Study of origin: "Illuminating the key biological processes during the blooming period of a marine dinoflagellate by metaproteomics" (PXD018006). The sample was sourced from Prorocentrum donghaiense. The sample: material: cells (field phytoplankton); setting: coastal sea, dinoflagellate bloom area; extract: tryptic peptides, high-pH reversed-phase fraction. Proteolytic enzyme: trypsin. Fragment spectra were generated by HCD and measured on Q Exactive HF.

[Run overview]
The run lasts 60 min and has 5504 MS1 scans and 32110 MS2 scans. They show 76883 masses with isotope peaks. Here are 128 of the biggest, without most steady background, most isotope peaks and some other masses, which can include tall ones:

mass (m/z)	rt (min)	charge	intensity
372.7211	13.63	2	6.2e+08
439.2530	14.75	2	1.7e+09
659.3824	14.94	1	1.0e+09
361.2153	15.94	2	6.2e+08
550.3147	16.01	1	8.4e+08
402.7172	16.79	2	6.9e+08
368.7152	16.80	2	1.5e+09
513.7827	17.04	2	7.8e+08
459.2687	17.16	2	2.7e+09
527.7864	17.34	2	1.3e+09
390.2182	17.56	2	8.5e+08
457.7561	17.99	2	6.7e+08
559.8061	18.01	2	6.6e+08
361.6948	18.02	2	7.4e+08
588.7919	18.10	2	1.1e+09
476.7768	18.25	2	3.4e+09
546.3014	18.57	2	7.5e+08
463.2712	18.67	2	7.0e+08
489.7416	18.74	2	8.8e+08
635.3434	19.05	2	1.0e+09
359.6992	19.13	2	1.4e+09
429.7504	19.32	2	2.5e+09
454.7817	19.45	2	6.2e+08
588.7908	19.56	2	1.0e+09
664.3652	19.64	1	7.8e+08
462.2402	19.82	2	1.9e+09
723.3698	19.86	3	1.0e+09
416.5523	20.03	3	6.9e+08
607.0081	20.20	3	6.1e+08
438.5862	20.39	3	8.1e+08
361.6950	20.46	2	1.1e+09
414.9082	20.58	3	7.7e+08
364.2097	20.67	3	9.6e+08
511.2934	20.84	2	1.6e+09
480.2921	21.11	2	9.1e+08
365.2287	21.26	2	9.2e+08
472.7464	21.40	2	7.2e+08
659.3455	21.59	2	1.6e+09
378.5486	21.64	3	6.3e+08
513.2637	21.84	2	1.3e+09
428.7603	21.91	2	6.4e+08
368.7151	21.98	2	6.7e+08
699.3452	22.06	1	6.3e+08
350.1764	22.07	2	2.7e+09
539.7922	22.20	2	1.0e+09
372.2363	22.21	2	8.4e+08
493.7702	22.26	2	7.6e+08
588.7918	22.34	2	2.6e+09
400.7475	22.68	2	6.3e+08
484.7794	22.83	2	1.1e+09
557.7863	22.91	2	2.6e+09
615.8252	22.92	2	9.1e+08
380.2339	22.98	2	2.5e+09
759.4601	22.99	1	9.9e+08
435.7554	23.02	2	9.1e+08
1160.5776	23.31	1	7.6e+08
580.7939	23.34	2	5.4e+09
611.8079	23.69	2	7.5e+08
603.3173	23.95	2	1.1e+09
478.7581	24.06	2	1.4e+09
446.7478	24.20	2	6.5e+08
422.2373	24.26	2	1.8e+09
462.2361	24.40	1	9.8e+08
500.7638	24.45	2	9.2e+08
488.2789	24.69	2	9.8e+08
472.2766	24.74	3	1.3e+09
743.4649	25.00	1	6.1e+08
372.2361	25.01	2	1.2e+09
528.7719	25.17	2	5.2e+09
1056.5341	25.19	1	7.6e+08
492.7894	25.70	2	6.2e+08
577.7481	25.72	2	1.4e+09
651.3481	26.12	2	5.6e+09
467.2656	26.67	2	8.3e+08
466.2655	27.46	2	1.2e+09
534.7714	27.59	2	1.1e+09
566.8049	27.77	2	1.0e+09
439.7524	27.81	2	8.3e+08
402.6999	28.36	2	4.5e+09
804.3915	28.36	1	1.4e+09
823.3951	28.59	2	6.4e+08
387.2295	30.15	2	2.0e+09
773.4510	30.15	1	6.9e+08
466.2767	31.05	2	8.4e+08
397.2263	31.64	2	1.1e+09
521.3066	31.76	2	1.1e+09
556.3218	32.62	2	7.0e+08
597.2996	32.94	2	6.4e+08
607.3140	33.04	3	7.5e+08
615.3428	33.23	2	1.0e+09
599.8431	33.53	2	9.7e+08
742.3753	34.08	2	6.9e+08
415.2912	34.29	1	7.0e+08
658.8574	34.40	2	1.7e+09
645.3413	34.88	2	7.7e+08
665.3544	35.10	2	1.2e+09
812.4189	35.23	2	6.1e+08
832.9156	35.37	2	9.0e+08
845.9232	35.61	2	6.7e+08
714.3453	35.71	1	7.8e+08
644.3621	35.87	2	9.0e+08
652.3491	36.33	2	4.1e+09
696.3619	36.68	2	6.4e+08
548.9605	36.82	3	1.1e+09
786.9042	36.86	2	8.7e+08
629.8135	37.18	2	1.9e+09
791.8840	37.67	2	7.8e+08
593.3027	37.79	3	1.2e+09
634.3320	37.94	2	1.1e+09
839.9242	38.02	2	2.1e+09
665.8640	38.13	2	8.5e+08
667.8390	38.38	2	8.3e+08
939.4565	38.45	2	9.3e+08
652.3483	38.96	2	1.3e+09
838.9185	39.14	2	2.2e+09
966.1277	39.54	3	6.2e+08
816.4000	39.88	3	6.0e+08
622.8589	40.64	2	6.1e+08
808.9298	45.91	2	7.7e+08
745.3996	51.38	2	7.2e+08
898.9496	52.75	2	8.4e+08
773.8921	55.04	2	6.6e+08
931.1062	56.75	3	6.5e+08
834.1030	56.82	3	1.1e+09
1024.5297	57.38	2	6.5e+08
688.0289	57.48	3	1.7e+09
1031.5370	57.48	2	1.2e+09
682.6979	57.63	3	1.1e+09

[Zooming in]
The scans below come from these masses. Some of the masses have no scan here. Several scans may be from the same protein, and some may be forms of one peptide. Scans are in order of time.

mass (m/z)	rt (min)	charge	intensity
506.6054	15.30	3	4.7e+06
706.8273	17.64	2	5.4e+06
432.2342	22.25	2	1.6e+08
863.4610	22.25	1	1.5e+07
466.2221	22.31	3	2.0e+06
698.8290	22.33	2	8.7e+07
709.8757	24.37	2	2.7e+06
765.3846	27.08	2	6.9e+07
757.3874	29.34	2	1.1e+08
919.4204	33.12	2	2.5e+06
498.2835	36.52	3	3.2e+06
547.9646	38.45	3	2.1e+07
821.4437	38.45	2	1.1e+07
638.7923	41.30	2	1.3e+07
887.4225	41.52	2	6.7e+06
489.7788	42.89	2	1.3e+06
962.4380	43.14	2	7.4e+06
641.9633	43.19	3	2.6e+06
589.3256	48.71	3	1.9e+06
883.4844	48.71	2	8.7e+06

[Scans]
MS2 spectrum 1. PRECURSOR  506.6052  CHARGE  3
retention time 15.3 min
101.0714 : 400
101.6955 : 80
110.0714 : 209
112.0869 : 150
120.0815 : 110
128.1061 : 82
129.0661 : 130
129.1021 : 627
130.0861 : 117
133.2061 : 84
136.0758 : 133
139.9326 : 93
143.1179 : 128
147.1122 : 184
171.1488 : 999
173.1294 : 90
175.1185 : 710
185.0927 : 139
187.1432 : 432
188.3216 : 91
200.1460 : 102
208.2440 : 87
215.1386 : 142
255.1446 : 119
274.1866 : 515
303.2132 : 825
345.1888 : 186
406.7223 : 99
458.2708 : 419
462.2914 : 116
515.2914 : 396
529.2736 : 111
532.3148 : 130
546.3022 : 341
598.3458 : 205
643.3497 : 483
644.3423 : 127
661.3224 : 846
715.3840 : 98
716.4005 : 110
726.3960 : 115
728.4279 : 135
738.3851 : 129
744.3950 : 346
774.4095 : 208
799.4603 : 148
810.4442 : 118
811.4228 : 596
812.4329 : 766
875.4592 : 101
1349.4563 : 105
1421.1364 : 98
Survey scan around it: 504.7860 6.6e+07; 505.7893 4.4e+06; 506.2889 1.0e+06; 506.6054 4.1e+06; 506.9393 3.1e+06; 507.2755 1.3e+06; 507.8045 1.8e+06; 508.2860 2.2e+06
Peptide candidates:
1. R(me)STVGQTIDQDKR (confidence 70%)
Identified fragments:
* 101.07 = imm(Q)
* 112.09 = imm(R-NH3)
* 175.12 = y1
* 303.21 = y2
* 458.27 = b4
* 515.29 = b5
* 529.27 = y4-NH3
* 546.30 = y4
* 643.35 = b6
* 661.32 = y5
* 716.40 = a7
* 744.40 = b7
* 774.41 = y6
* 875.46 = y7

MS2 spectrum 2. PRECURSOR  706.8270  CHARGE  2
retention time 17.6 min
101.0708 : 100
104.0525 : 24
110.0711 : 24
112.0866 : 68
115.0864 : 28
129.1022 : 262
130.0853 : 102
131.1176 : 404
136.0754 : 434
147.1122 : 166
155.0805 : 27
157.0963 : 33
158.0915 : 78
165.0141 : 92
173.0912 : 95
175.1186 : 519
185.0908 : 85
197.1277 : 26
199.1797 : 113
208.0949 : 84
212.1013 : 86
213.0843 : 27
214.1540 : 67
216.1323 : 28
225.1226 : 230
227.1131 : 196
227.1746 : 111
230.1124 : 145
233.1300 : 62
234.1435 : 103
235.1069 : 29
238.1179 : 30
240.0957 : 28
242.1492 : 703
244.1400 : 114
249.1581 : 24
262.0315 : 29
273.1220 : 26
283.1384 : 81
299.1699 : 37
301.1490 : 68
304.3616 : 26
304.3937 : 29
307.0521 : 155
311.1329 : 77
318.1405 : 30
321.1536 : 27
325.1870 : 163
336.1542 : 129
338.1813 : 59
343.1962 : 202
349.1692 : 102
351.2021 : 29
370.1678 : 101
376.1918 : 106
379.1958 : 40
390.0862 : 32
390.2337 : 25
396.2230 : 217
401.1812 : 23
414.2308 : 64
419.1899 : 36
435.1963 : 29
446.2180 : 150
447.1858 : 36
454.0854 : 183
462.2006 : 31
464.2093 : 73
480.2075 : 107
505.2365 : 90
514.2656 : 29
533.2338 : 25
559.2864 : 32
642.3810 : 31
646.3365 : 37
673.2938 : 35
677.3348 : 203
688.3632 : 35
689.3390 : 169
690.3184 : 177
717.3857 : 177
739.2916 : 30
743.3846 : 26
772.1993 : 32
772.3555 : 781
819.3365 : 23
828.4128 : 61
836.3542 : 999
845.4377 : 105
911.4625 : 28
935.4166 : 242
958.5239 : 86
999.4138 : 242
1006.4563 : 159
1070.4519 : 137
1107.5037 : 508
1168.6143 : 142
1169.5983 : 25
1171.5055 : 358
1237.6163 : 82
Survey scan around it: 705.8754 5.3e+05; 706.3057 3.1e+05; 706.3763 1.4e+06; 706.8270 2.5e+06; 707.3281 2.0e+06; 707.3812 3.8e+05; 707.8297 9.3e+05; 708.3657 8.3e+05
Peptide candidates:
1. IQTAYPSM(ox)EGSGR (confidence 99%)
Identified fragments:
* 101.07 = imm(Q)
* 104.05 = imm(M)
* 112.09 = imm(R-NH3)
* 136.08 = imm(Y)
* 158.09 = y1-NH3
* 175.12 = y1
* 214.15 = a2
* 225.12 = b2-NH3
* 242.15 = b2
* 283.14 = internal QTA-H2O
* 301.15 = internal QTA
* 325.19 = b3-H2O
* 336.15 = internal TAY
* 343.20 = b3
* 376.19 = y4
* 396.22 = b4-H2O
* 414.23 = b4
* 419.19 = internal AYPS
* 464.21 = internal QTAY
* 505.24 = y5
* 559.29 = b5-H2O
* 739.29 = y7
* 772.36 = y8-CH4SO
* 819.34 = y8-NH3
* 836.35 = y8
* 935.42 = y9-CH4SO
* 999.41 = y9
* 1006.46 = y10-CH4SO
* 1070.45 = y10
* 1107.50 = y11-CH4SO
* 1171.51 = y11

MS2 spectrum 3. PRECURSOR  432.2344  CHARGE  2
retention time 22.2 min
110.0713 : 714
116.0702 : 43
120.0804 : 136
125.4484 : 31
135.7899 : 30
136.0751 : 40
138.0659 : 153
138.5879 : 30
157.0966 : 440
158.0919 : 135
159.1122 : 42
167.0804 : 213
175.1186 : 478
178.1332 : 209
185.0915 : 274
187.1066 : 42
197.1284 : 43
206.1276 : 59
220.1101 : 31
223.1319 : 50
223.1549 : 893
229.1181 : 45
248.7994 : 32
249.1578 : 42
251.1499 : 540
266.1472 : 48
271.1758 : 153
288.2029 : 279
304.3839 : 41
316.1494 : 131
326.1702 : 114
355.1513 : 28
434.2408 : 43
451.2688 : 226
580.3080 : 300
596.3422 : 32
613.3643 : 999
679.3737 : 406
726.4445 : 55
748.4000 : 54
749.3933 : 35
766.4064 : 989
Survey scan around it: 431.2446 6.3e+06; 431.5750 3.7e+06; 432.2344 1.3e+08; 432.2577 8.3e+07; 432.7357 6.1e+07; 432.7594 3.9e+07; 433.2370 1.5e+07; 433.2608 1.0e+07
Peptide candidates:
1. PSVEYLR (confidence 99%)
Identified fragments:
* 136.08 = imm(Y)
* 157.10 = a2
* 158.09 = y1-NH3
* 159.11 = internal SV-CO
* 167.08 = b2-H2O
* 175.12 = y1
* 185.09 = b2
* 187.11 = internal SV
* 229.12 = internal VE
* 266.15 = b3-H2O
* 271.18 = y2-NH3
* 288.20 = y2
* 316.15 = internal SVE
* 434.24 = y3-NH3
* 451.27 = y3
* 580.31 = y4
* 679.37 = y5
* 748.40 = y6-H2O
* 766.41 = y6

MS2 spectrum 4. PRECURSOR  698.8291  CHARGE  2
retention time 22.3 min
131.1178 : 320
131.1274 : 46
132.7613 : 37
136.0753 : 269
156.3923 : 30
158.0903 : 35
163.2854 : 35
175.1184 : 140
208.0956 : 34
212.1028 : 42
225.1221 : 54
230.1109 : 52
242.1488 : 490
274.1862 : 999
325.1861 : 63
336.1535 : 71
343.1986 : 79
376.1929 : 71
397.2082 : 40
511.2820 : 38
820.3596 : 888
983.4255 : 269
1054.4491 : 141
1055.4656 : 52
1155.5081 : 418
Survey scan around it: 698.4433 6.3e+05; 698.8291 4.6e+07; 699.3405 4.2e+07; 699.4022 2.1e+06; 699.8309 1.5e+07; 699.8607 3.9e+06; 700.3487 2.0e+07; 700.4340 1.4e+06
Relative to scan 2, the neutral mass is about 16.00 Da lighter. The peaks in common include scan 2's b2, b3, y1 and y4. Shifted by that mass: scan 2's y8 to 820.36, y9 to 983.43, y10 to 1054.45, y11 to 1155.51.
Peptide candidates:
1. IQTAYPSMEGSGR (confidence 99%)
Identified fragments:
* 136.08 = imm(Y)
* 158.09 = y1-NH3
* 175.12 = y1
* 212.10 = internal QT-H2O
* 225.12 = b2-NH3
* 230.11 = internal QT
* 242.15 = b2
* 325.19 = b3-H2O
* 336.15 = internal TAY
* 343.20 = b3
* 376.19 = y4
* 397.21 = b4-NH3
* 820.36 = y8
* 983.43 = y9
* 1054.45 = y10
* 1155.51 = y11

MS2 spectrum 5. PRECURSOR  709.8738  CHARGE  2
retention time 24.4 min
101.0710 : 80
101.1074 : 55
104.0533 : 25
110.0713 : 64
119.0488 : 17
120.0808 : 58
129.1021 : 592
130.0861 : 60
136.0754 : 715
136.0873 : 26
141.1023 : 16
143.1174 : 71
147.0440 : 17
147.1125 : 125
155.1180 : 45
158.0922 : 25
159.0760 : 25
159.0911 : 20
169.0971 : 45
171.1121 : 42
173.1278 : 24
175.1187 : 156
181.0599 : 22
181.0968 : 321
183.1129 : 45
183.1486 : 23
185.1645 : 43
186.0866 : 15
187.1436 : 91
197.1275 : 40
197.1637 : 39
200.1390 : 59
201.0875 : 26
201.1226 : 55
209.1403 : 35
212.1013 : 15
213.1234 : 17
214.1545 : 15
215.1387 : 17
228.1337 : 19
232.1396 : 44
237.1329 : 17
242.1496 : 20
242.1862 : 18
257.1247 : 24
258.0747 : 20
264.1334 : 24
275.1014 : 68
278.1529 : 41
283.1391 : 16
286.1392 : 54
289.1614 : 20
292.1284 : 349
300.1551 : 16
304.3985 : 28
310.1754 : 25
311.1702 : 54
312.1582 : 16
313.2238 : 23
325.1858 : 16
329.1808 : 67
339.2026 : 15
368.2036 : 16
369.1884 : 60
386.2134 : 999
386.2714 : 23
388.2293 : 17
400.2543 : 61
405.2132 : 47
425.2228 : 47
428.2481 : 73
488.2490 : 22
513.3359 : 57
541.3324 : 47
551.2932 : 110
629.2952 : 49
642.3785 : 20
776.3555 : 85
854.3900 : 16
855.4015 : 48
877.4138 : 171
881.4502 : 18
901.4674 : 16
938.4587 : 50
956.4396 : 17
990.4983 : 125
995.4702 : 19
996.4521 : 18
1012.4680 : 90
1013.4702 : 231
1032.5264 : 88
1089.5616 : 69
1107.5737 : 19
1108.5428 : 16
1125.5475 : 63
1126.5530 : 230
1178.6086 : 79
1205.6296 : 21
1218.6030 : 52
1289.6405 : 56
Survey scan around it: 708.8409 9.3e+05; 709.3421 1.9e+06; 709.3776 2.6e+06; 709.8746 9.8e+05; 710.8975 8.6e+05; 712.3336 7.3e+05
Peptide candidates:
1. KAEVLTFQDPGGR isolated at M+1 (confidence 99%)
Identified fragments:
* 101.07 = imm(Q)
* 101.11 = a1
* 120.08 = imm(F)
* 158.09 = y1-NH3
* 175.12 = y1
* 183.11 = b2-NH3
* 200.14 = b2
* 212.10 = internal PGG
* 232.14 = y2
* 289.16 = y3
* 300.16 = internal AEV
* 311.17 = b3-H2O
* 312.16 = b3-NH3
* 329.18 = b3
* 368.20 = y4-H2O
* 369.19 = y4-NH3
* 386.21 = y4
* 400.25 = a4
* 428.25 = b4
* 513.34 = a5
* 541.33 = b5
* 629.30 = y6
* 642.38 = b6
* 776.36 = y7
* 877.41 = y8
* 990.50 = y9
* 1032.53 = b9
* 1089.56 = y10
* 1218.60 = y11
* 1289.64 = y12

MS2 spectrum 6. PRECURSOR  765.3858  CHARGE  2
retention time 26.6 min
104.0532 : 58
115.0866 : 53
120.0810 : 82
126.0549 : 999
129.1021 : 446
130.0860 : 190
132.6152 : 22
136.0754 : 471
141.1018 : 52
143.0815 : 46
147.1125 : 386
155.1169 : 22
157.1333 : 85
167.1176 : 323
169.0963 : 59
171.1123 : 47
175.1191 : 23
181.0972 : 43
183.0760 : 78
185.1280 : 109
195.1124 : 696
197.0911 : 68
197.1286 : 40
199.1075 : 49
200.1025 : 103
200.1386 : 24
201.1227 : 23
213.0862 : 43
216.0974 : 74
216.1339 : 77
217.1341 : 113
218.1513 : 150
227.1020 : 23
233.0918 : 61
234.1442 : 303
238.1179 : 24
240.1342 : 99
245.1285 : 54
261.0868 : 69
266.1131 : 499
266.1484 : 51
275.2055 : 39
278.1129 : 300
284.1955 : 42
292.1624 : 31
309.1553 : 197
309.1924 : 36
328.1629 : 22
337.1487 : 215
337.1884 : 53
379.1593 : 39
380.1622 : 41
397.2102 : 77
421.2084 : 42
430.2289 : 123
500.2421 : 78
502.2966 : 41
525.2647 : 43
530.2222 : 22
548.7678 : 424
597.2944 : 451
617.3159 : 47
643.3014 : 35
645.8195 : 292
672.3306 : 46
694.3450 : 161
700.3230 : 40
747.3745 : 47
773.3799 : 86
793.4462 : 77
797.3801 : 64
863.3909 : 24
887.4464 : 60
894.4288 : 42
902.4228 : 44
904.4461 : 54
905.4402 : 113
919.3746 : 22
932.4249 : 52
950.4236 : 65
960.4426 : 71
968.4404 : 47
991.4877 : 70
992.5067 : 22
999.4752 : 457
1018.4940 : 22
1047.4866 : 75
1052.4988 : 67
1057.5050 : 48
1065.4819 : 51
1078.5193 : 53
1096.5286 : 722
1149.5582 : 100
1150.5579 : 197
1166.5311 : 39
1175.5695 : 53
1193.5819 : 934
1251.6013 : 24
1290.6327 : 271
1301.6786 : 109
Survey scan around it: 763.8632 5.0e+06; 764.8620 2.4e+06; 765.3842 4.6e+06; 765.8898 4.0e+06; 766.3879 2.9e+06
Peptide candidates: none found

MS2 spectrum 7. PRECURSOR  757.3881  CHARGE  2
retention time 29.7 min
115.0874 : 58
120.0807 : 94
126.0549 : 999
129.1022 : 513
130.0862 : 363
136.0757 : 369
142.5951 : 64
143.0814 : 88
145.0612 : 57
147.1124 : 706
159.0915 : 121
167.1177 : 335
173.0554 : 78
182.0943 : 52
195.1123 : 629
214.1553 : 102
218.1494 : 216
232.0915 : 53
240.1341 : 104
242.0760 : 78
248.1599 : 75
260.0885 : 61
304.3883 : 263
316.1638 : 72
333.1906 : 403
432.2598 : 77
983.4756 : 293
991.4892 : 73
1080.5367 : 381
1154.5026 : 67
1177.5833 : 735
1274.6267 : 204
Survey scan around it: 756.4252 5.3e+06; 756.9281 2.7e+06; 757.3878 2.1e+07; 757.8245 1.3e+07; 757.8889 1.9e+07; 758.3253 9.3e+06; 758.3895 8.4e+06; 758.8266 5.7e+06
Peptide candidates:
1. AAPPPPPETFGAYAK (confidence 99%)
Identified fragments:
* 115.09 = a2
* 120.08 = imm(F)
* 129.10 = y1-H2O
* 130.09 = y1-NH3
* 136.08 = imm(Y)
* 143.08 = b2
* 147.11 = y1
* 167.12 = internal PP-CO
* 195.11 = internal PP
* 218.15 = y2
* 240.13 = b3
* 983.48 = y9
* 1080.54 = y10
* 1177.58 = y11
* 1274.63 = y12

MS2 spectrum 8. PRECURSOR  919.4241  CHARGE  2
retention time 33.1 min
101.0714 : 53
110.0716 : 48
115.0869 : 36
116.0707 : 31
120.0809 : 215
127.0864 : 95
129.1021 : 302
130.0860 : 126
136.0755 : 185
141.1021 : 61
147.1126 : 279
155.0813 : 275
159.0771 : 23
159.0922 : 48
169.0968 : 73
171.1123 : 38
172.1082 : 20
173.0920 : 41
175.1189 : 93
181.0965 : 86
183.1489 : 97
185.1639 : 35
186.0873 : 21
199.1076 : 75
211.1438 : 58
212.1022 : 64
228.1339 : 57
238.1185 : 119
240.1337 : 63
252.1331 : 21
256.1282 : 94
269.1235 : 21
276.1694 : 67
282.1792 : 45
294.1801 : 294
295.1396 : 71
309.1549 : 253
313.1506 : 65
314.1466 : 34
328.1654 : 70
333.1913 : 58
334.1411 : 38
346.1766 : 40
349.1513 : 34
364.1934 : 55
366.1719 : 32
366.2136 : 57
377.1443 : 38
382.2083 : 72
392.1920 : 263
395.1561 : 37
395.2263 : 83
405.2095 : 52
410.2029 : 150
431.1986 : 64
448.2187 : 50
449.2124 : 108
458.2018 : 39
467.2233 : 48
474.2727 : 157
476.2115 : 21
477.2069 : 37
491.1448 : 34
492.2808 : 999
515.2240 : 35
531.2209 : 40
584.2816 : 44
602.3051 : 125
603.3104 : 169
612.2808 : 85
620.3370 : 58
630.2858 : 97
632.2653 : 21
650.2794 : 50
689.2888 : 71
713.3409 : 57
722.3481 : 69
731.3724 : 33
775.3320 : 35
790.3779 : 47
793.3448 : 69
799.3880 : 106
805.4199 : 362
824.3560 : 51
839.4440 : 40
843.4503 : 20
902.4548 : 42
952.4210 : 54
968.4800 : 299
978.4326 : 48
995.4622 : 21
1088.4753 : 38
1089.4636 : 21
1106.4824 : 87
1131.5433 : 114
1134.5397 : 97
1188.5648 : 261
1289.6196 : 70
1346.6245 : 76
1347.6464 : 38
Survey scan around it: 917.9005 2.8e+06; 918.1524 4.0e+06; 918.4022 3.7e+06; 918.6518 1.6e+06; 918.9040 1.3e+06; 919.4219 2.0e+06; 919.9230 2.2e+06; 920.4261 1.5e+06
Peptide candidates:
1. (pyro)-QEPGPGTGYYGQQPTFK (confidence 99%)
Identified fragments:
* 101.07 = imm(Q)
* 120.08 = imm(F)
* 127.09 = internal PG-CO
* 129.10 = y1-H2O
* 130.09 = y1-NH3
* 136.08 = imm(Y)
* 147.11 = y1
* 155.08 = internal PG
* 159.08 = internal GT
* 171.11 = internal PT-CO
* 181.10 = internal PT-H2O
* 186.09 = internal GQ
* 199.11 = internal PT
* 212.10 = internal GPG
* 238.12 = internal PGT-H2O
* 252.13 = internal PGP
* 256.13 = internal PGT
* 276.17 = y2-H2O
* 294.18 = y2
* 309.15 = internal PGPG
* 313.15 = internal GPGT
* 314.15 = internal GQQ
* 328.17 = internal PTF-H2O
* 346.18 = internal PTF
* 349.15 = internal YGQ
* 377.14 = b4-H2O
* 395.16 = b4
* 395.23 = y3
* 410.20 = internal PGPGT
* 467.22 = internal PGPGTG
* 474.27 = y4-H2O
* 476.21 = internal PGTGY
* 477.21 = internal YGQQ
* 492.28 = y4
* 531.22 = b6-H2O
* 603.31 = y5-NH3
* 620.34 = y5
* 632.27 = b7-H2O
* 650.28 = b7
* 689.29 = b8-H2O
* 713.34 = y13-H2O²⁺
* 722.35 = y13²⁺
* 731.37 = y6-NH3
* 790.38 = y15-H2O²⁺
* 799.39 = y15²⁺
* 805.42 = y7
* 968.48 = y8
* 1131.54 = y9
* 1188.56 = y10
* 1289.62 = y11
* 1346.62 = y12

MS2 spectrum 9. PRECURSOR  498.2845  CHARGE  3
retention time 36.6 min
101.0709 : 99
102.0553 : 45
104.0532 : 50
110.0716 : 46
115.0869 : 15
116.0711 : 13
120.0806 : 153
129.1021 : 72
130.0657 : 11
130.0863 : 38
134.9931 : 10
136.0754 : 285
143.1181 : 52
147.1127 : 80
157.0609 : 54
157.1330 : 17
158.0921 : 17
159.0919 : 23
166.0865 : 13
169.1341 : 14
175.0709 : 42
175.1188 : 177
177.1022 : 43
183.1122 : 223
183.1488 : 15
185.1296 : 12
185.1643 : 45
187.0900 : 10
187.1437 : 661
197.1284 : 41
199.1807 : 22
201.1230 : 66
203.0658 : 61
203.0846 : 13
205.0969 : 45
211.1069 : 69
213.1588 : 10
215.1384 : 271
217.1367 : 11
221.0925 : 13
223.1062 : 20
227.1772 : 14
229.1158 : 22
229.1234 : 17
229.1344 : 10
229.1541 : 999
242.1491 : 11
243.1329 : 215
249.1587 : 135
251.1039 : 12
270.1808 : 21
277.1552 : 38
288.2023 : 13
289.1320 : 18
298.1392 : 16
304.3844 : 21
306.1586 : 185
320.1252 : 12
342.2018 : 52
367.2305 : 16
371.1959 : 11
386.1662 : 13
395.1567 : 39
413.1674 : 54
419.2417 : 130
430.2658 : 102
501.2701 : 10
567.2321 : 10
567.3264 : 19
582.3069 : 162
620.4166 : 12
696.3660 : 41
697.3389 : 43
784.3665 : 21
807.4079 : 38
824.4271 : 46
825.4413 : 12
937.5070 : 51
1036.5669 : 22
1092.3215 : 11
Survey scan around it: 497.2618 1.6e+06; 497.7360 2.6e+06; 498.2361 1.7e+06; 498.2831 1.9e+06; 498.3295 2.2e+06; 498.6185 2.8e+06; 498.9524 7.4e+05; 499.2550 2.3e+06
Peptide candidates:
1. TLLEVLQEHPSVK (confidence 99%)
Identified fragments:
* 101.07 = imm(Q)
* 102.06 = imm(E)
* 110.07 = imm(H)
* 129.10 = y1-H2O
* 130.09 = y1-NH3
* 147.11 = y1
* 185.16 = internal VL-CO
* 187.14 = a2
* 197.13 = b2-H2O
* 199.18 = internal LL-CO
* 201.12 = internal EV-CO
* 211.11 = internal EV-H2O
* 213.16 = internal VL
* 215.14 = b2
* 227.18 = internal LL
* 229.12 = internal EV
* 229.15 = y2-NH3
* 242.15 = internal LQ
* 243.13 = internal LE
* 342.20 = internal LEV
* 430.27 = y4
* 567.33 = y5
* 696.37 = y6
* 824.43 = y7
* 937.51 = y8
* 1036.57 = y9

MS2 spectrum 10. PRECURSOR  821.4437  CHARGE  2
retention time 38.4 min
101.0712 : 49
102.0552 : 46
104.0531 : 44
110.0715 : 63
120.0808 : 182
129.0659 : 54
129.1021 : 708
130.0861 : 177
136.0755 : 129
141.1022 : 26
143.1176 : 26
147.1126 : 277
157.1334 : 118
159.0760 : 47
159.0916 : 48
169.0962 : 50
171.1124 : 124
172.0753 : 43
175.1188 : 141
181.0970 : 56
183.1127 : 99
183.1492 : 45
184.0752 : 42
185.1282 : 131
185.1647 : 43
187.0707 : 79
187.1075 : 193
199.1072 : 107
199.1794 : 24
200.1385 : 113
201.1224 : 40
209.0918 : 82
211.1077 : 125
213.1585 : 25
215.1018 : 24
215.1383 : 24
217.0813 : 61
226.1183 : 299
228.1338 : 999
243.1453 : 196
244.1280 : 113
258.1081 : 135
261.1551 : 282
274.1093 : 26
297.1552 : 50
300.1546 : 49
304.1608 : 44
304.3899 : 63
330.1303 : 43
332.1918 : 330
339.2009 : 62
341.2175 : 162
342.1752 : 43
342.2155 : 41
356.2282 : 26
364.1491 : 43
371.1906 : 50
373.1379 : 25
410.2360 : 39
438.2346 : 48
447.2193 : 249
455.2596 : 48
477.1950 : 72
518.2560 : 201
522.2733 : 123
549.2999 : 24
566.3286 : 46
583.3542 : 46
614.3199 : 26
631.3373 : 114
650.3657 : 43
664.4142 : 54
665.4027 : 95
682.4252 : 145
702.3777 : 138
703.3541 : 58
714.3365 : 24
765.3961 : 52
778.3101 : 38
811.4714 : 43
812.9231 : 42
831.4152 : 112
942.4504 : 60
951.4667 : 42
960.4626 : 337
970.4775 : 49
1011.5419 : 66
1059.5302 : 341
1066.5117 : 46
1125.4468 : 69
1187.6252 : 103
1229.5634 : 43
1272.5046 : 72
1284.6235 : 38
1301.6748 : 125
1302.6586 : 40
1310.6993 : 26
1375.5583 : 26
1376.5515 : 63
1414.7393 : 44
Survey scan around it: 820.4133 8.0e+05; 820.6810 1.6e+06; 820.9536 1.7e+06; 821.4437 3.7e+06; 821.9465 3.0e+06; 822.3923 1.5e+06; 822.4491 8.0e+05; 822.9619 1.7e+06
Peptide candidates:
1. LNLNKVEEALADANK (confidence 99%)
Identified fragments:
* 102.06 = imm(E)
* 129.10 = y1-H2O
* 130.09 = y1-NH3
* 147.11 = y1
* 157.13 = internal AL-CO
* 159.08 = internal AD-CO
* 185.13 = internal AL
* 187.07 = internal AD
* 200.14 = a2
* 211.11 = b2-NH3
* 228.13 = b2
* 243.15 = y2-H2O
* 244.13 = y2-NH3
* 258.11 = internal ADA
* 261.16 = y2
* 300.15 = internal LAD
* 330.13 = internal EEA
* 332.19 = y3
* 341.22 = b3
* 342.18 = internal NLN
* 342.22 = internal NKV
* 356.23 = internal LNK
* 371.19 = internal ALAD
* 438.23 = b4-NH3
* 447.22 = y4
* 455.26 = b4
* 518.26 = y5
* 566.33 = b5-NH3
* 583.35 = b5
* 631.34 = y6
* 664.41 = b6-H2O
* 665.40 = b6-NH3
* 682.43 = b6
* 702.38 = y7
* 811.47 = b7
* 812.92 = precursor-NH3²⁺
* 831.42 = y8
* 942.45 = y9-H2O
* 960.46 = y9
* 1011.54 = b9
* 1059.53 = y10
* 1187.63 = y11
* 1301.67 = y12
* 1310.70 = b12
* 1414.74 = y13

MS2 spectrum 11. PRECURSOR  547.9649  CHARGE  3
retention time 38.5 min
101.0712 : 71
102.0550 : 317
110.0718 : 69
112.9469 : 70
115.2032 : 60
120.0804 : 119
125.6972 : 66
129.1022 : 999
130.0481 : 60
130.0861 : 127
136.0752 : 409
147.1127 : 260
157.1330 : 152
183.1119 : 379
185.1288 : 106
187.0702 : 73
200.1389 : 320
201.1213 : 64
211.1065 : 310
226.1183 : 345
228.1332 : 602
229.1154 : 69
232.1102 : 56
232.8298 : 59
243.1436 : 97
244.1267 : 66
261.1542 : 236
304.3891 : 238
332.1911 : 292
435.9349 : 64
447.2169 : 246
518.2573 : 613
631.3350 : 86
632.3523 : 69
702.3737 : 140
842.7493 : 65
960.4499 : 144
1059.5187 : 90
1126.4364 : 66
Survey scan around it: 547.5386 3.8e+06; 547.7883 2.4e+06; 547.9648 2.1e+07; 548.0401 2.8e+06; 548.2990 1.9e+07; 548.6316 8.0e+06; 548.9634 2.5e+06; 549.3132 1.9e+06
Same neutral mass as scan 10, in a different charge state and at about the same time. Recurring here: scan 10's y2, y3, y4, y5, y6, y7, y9 and y10.
Peptide candidates:
1. LNLNKVEEALADANK (confidence 99%)
Identified fragments:
* 102.06 = imm(E)
* 129.10 = y1-H2O
* 130.09 = y1-NH3
* 147.11 = y1
* 157.13 = internal AL-CO
* 185.13 = internal AL
* 187.07 = internal AD
* 200.14 = a2
* 201.12 = internal VE-CO
* 211.11 = b2-NH3
* 228.13 = b2
* 229.12 = internal VE
* 243.14 = y2-H2O
* 244.13 = y2-NH3
* 261.15 = y2
* 332.19 = y3
* 447.22 = y4
* 518.26 = y5
* 631.34 = y6
* 702.37 = y7
* 960.45 = y9
* 1059.52 = y10

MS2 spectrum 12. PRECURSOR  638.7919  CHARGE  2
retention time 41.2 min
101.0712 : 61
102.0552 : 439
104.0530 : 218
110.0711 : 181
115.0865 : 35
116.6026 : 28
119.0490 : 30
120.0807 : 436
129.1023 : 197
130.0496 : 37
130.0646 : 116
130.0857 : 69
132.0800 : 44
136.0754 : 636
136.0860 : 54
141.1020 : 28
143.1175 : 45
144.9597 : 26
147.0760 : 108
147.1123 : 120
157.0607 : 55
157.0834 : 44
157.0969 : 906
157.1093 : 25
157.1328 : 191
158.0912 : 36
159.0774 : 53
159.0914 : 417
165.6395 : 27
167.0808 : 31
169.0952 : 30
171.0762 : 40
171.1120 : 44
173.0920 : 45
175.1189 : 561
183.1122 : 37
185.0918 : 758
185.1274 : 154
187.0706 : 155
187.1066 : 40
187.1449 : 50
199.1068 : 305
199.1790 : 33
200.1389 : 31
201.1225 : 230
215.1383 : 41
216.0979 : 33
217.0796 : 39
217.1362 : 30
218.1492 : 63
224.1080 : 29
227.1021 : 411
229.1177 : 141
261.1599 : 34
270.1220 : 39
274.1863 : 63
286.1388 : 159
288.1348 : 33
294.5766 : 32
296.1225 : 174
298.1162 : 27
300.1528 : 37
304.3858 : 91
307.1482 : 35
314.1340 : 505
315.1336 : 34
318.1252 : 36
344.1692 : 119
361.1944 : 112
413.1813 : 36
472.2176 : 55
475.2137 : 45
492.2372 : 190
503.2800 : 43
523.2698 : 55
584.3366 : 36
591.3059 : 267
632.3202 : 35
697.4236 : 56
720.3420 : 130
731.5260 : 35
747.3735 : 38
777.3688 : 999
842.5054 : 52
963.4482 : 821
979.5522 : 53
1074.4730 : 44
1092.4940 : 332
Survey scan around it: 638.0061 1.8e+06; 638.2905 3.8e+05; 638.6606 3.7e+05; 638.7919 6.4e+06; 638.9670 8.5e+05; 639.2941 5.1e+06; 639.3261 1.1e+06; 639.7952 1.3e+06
Peptide candidates:
1. SPEWGEVMWR (confidence 99%)
Identified fragments:
* 102.06 = imm(E)
* 104.05 = imm(M)
* 157.10 = a2
* 157.11 = y1-H2O
* 158.09 = y1-NH3
* 159.08 = internal GE-CO
* 159.09 = imm(W)
* 167.08 = b2-H2O
* 175.12 = y1
* 185.09 = b2
* 187.07 = internal GE
* 199.11 = internal PE-CO
* 201.12 = internal EV-CO
* 227.10 = internal PE
* 229.12 = internal EV
* 286.14 = a3
* 296.12 = b3-H2O
* 314.13 = b3
* 318.13 = internal MW
* 344.17 = y2-NH3
* 361.19 = y2
* 413.18 = internal PEW
* 472.22 = internal WGEV
* 475.21 = y3-NH3
* 492.24 = y3
* 591.31 = y4
* 720.34 = y5
* 777.37 = y6
* 963.45 = y7
* 1074.47 = y8-H2O
* 1092.49 = y8

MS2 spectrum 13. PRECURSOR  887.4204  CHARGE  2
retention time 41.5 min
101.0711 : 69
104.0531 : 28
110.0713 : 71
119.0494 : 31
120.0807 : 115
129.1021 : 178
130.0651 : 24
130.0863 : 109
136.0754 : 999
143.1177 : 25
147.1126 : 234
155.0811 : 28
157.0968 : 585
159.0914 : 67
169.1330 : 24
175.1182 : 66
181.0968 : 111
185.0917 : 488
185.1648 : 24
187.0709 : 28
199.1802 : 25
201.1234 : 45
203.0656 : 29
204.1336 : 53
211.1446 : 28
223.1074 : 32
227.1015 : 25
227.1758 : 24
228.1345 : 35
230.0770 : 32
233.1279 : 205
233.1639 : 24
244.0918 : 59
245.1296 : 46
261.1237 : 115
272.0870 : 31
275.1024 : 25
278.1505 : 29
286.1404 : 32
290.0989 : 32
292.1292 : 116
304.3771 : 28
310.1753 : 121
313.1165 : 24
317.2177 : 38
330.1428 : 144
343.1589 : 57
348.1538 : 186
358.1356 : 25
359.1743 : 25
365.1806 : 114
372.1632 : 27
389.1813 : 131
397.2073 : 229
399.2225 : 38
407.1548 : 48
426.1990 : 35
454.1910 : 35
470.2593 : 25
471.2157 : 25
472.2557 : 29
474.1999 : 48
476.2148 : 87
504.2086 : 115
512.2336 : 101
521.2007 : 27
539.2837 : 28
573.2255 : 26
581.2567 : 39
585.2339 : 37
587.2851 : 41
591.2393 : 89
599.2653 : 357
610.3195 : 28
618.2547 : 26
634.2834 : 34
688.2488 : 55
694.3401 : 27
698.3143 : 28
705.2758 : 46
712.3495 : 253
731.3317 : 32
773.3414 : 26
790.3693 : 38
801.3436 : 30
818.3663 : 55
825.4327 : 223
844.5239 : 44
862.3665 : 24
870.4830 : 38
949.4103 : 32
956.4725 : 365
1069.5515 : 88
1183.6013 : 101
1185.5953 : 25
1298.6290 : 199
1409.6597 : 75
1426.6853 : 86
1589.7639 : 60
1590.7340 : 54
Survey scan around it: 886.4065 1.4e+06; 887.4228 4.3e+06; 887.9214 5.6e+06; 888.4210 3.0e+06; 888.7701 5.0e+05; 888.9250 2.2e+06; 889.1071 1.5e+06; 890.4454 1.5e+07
Peptide candidates:
1. SPYQDNIMLLSDSYK (confidence 99%)
Identified fragments:
* 101.07 = imm(Q)
* 104.05 = imm(M)
* 129.10 = y1-H2O
* 130.09 = y1-NH3
* 136.08 = imm(Y)
* 147.11 = y1
* 157.10 = a2
* 185.09 = b2
* 199.18 = internal LL-CO
* 201.12 = internal LS
* 203.07 = internal SD
* 227.18 = internal LL
* 228.13 = internal NI
* 230.08 = internal DN
* 233.13 = internal PY-CO
* 244.09 = internal QD
* 245.13 = internal IM
* 261.12 = internal PY
* 272.09 = internal SDS-H2O
* 290.10 = internal SDS
* 292.13 = internal YQ
* 310.18 = y2
* 330.14 = b3-H2O
* 343.16 = internal DNI
* 348.15 = b3
* 358.14 = internal QDN
* 359.17 = internal NIM
* 389.18 = internal PYQ
* 397.21 = y3
* 407.15 = internal YQD
* 471.22 = internal QDNI
* 472.26 = internal NIML
* 474.20 = internal DNIM
* 476.21 = b4
* 504.21 = internal PYQD
* 512.23 = y4
* 521.20 = internal YQDN
* 573.23 = b5-H2O
* 581.26 = y5-H2O
* 591.24 = b5
* 599.27 = y5
* 618.25 = internal PYQDN
* 688.25 = b6-NH3
* 694.34 = y6-H2O
* 705.28 = b6
* 712.35 = y6
* 731.33 = internal PYQDNI
* 790.37 = a7
* 801.34 = b7-NH3
* 818.37 = b7
* 825.43 = y7
* 949.41 = b8
* 956.47 = y8
* 1069.55 = y9
* 1183.60 = y10
* 1298.63 = y11
* 1409.66 = y12-NH3
* 1426.69 = y12

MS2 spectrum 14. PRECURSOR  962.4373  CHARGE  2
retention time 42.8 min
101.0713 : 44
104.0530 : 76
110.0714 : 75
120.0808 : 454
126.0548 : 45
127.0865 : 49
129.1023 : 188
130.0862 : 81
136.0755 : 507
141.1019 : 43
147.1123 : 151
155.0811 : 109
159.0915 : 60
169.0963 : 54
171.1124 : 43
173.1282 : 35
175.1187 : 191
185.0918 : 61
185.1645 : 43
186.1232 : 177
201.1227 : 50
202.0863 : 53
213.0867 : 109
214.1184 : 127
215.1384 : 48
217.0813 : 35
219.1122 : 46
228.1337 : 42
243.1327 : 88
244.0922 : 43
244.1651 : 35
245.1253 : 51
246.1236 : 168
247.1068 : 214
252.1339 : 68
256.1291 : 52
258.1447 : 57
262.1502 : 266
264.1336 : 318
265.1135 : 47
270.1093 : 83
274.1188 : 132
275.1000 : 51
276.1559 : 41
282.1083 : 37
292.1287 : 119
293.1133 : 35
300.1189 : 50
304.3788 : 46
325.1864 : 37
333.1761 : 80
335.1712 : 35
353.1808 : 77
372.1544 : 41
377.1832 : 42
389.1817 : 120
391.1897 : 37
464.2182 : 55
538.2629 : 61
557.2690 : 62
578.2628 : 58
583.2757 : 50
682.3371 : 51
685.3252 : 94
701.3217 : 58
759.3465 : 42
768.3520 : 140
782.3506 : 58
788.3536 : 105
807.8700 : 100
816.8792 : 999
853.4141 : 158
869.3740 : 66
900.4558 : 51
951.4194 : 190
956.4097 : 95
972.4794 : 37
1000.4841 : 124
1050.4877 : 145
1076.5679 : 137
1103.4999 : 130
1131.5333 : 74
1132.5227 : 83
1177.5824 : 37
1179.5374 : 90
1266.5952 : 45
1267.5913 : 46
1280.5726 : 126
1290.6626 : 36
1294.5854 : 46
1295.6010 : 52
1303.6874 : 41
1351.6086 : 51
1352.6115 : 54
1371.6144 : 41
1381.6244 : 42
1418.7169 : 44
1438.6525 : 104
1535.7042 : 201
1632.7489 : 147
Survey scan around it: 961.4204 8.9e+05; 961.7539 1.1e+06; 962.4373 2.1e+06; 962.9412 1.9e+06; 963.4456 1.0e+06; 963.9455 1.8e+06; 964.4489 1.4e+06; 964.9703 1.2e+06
Peptide candidates:
1. QYPPGTTEVYSYFESR (confidence 99%)
Identified fragments:
* 101.07 = a1
* 120.08 = imm(F)
* 127.09 = internal PG-CO
* 136.08 = imm(Y)
* 155.08 = internal PG
* 175.12 = y1
* 217.08 = internal ES
* 245.13 = y2-NH3
* 252.13 = internal PPG
* 256.13 = internal PGT
* 262.15 = y2
* 264.13 = a2
* 274.12 = b2-H2O
* 275.10 = b2-NH3
* 292.13 = b2
* 353.18 = internal PPGT
* 372.15 = b3-NH3
* 389.18 = b3
* 391.19 = y3
* 538.26 = y4
* 583.28 = internal PPGTTE
* 701.32 = y5
* 759.35 = y13-H2O²⁺
* 768.35 = y13²⁺
* 788.35 = y6
* 807.87 = y14-H2O²⁺
* 816.88 = y14²⁺
* 951.42 = y7
* 1050.49 = y8
* 1179.54 = y9
* 1280.57 = y10
* 1381.62 = y11
* 1438.65 = y12
* 1535.70 = y13
* 1632.75 = y14

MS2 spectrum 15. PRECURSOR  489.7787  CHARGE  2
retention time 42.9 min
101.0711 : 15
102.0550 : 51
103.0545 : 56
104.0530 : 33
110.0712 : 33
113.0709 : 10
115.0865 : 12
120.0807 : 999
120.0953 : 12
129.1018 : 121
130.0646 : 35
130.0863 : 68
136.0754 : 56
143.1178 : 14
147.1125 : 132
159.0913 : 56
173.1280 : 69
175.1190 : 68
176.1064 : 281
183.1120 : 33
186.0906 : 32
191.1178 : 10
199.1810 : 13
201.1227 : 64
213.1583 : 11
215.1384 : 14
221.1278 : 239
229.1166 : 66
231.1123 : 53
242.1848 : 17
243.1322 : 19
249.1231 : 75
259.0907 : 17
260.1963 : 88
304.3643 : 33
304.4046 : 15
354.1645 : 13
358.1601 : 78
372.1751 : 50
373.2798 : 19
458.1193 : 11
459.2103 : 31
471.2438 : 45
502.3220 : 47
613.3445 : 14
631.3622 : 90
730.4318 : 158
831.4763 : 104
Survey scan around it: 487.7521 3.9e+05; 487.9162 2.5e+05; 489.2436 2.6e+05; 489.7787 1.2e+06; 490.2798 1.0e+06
Peptide candidates:
1. FTVEELLK (confidence 99%)
Identified fragments:
* 102.06 = imm(E)
* 120.08 = imm(F)
* 129.10 = y1-H2O
* 130.09 = y1-NH3
* 147.11 = y1
* 173.13 = internal TV-CO
* 183.11 = internal TV-H2O
* 201.12 = internal TV
* 215.14 = internal EL-CO
* 221.13 = a2
* 229.12 = internal VE
* 231.11 = b2-H2O
* 242.18 = y2-H2O
* 243.13 = internal EL
* 249.12 = b2
* 259.09 = internal EE
* 260.20 = y2
* 354.16 = internal EEL-H2O
* 358.16 = internal VEE
* 372.18 = internal EEL
* 373.28 = y3
* 459.21 = internal TVEE
* 471.24 = internal VEEL
* 502.32 = y4
* 631.36 = y5
* 730.43 = y6
* 831.48 = y7

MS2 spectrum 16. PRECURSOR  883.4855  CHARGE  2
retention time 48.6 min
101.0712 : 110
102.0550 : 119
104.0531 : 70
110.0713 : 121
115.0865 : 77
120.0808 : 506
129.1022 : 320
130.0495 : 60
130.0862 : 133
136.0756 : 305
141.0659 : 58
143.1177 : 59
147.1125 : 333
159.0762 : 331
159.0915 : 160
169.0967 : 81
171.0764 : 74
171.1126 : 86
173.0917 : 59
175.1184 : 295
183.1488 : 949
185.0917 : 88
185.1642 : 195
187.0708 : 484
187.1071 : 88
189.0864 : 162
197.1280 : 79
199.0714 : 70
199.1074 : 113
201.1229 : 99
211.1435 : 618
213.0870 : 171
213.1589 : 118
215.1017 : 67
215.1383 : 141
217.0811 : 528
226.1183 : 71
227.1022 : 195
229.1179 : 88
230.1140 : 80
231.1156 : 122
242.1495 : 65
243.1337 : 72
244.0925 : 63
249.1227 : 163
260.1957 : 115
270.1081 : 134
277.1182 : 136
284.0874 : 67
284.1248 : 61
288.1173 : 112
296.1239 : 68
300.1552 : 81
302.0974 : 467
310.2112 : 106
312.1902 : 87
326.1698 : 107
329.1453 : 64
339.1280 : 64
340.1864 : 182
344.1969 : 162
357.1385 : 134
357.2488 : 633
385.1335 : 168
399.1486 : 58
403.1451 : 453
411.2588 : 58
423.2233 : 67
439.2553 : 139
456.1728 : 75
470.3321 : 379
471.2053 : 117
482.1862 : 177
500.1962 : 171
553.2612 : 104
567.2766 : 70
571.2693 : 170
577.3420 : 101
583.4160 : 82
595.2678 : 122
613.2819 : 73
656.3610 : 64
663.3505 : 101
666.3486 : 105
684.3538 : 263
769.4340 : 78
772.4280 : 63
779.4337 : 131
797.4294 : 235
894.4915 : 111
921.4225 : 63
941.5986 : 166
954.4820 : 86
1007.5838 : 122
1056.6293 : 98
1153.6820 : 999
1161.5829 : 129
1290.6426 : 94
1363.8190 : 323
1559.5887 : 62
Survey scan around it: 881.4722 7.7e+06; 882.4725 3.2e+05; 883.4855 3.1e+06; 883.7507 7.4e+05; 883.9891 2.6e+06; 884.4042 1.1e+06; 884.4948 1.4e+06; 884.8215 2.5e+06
Peptide candidates:
1. DADTPLPDGSTLILPLK (confidence 99%)
Identified fragments:
* 129.10 = y1-H2O
* 130.09 = y1-NH3
* 147.11 = y1
* 159.08 = a2
* 187.07 = b2
* 260.20 = y2
* 270.11 = internal PDG
* 284.09 = b3-H2O
* 288.12 = internal ADT
* 302.10 = b3
* 312.19 = internal TPL
* 326.17 = internal LPD
* 357.14 = internal PDGS
* 357.25 = y3
* 385.13 = b4-H2O
* 403.15 = b4
* 423.22 = internal PLPD
* 470.33 = y4
* 482.19 = b5-H2O
* 500.20 = b5
* 567.28 = internal PLPDGS
* 571.27 = internal PDGSTL
* 577.34 = y11²⁺
* 583.42 = y5
* 595.27 = b6-H2O
* 613.28 = b6
* 941.60 = y9
* 1056.63 = y10
* 1153.68 = y11
* 1363.82 = y13

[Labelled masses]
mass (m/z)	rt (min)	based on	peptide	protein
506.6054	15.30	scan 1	R(me)STVGQTIDQDKR (uncertain)	Nucleotidyl transferase domain-containing protein (A0ABN9WIT7), if the peptide is right
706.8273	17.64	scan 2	IQTAYPSM(ox)EGSGR	DNA/RNA-binding protein Alba-like domain-containing protein (A0ABN9R0M4)
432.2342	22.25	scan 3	PSVEYLR	DNA/RNA-binding protein Alba-like domain-containing protein (A0ABN9R0M4)
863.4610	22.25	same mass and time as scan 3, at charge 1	PSVEYLR	DNA/RNA-binding protein Alba-like domain-containing protein (A0ABN9R0M4)
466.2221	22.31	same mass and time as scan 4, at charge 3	IQTAYPSMEGSGR	DNA/RNA-binding protein Alba-like domain-containing protein (A0ABN9R0M4)
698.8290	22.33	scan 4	IQTAYPSMEGSGR	DNA/RNA-binding protein Alba-like domain-containing protein (A0ABN9R0M4)
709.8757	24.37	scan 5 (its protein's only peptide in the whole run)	KAEVLTFQDPGGR isolated at M+1	Protein transport protein sec31 (A0ABN9QI38) (rests on one peptide)
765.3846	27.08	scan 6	unknown	-
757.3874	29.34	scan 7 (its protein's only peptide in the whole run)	AAPPPPPETFGAYAK	Uncharacterized protein (A0ABN9RCK4) (rests on one peptide)
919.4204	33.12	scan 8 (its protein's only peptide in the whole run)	(pyro)-QEPGPGTGYYGQQPTFK	Uncharacterized protein (A0ABN9X461) (rests on one peptide)
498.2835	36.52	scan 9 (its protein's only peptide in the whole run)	TLLEVLQEHPSVK	NADPH--hemoprotein reductase (A0ABN9VXB3) (rests on one peptide)
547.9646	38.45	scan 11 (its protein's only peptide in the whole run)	LNLNKVEEALADANK	Peptidylprolyl isomerase (A0ABN9RYS9) (rests on one peptide)
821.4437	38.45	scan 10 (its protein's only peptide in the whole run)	LNLNKVEEALADANK	Peptidylprolyl isomerase (A0ABN9RYS9) (rests on one peptide)
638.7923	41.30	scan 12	SPEWGEVMWR	Uncharacterized protein (A0ABN9Y161)
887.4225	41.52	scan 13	SPYQDNIMLLSDSYK	Nicotinamide phosphoribosyltransferase (A0ABN9S8T2)
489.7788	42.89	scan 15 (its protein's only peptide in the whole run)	FTVEELLK	Transmembrane protein 147 (A0ABN9UMU4) (rests on one peptide)
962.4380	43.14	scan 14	QYPPGTTEVYSYFESR	Nicotinamide phosphoribosyltransferase (A0ABN9S8T2)
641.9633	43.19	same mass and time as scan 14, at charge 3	QYPPGTTEVYSYFESR	Nicotinamide phosphoribosyltransferase (A0ABN9S8T2)
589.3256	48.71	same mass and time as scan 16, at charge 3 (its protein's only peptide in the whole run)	DADTPLPDGSTLILPLK	FHA domain-containing protein (A0ABN9T8Z4) (rests on one peptide)
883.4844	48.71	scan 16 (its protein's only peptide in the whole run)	DADTPLPDGSTLILPLK	FHA domain-containing protein (A0ABN9T8Z4) (rests on one peptide)

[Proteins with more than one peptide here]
- Scans 2, 3 and 4: 2 peptides of DNA/RNA-binding protein Alba-like domain-containing protein (PCOR1329_LOCUS16347, A0ABN9R0M4, Prorocentrum cordatum). These scans cover residues 65-71 and 100-112 of its 124 residues.
- Scans 13 and 14: 2 peptides of Nicotinamide phosphoribosyltransferase (PCOR1329_LOCUS27548, A0ABN9S8T2, Prorocentrum cordatum). These scans cover residues 32-46 and 52-67 of its 524 residues.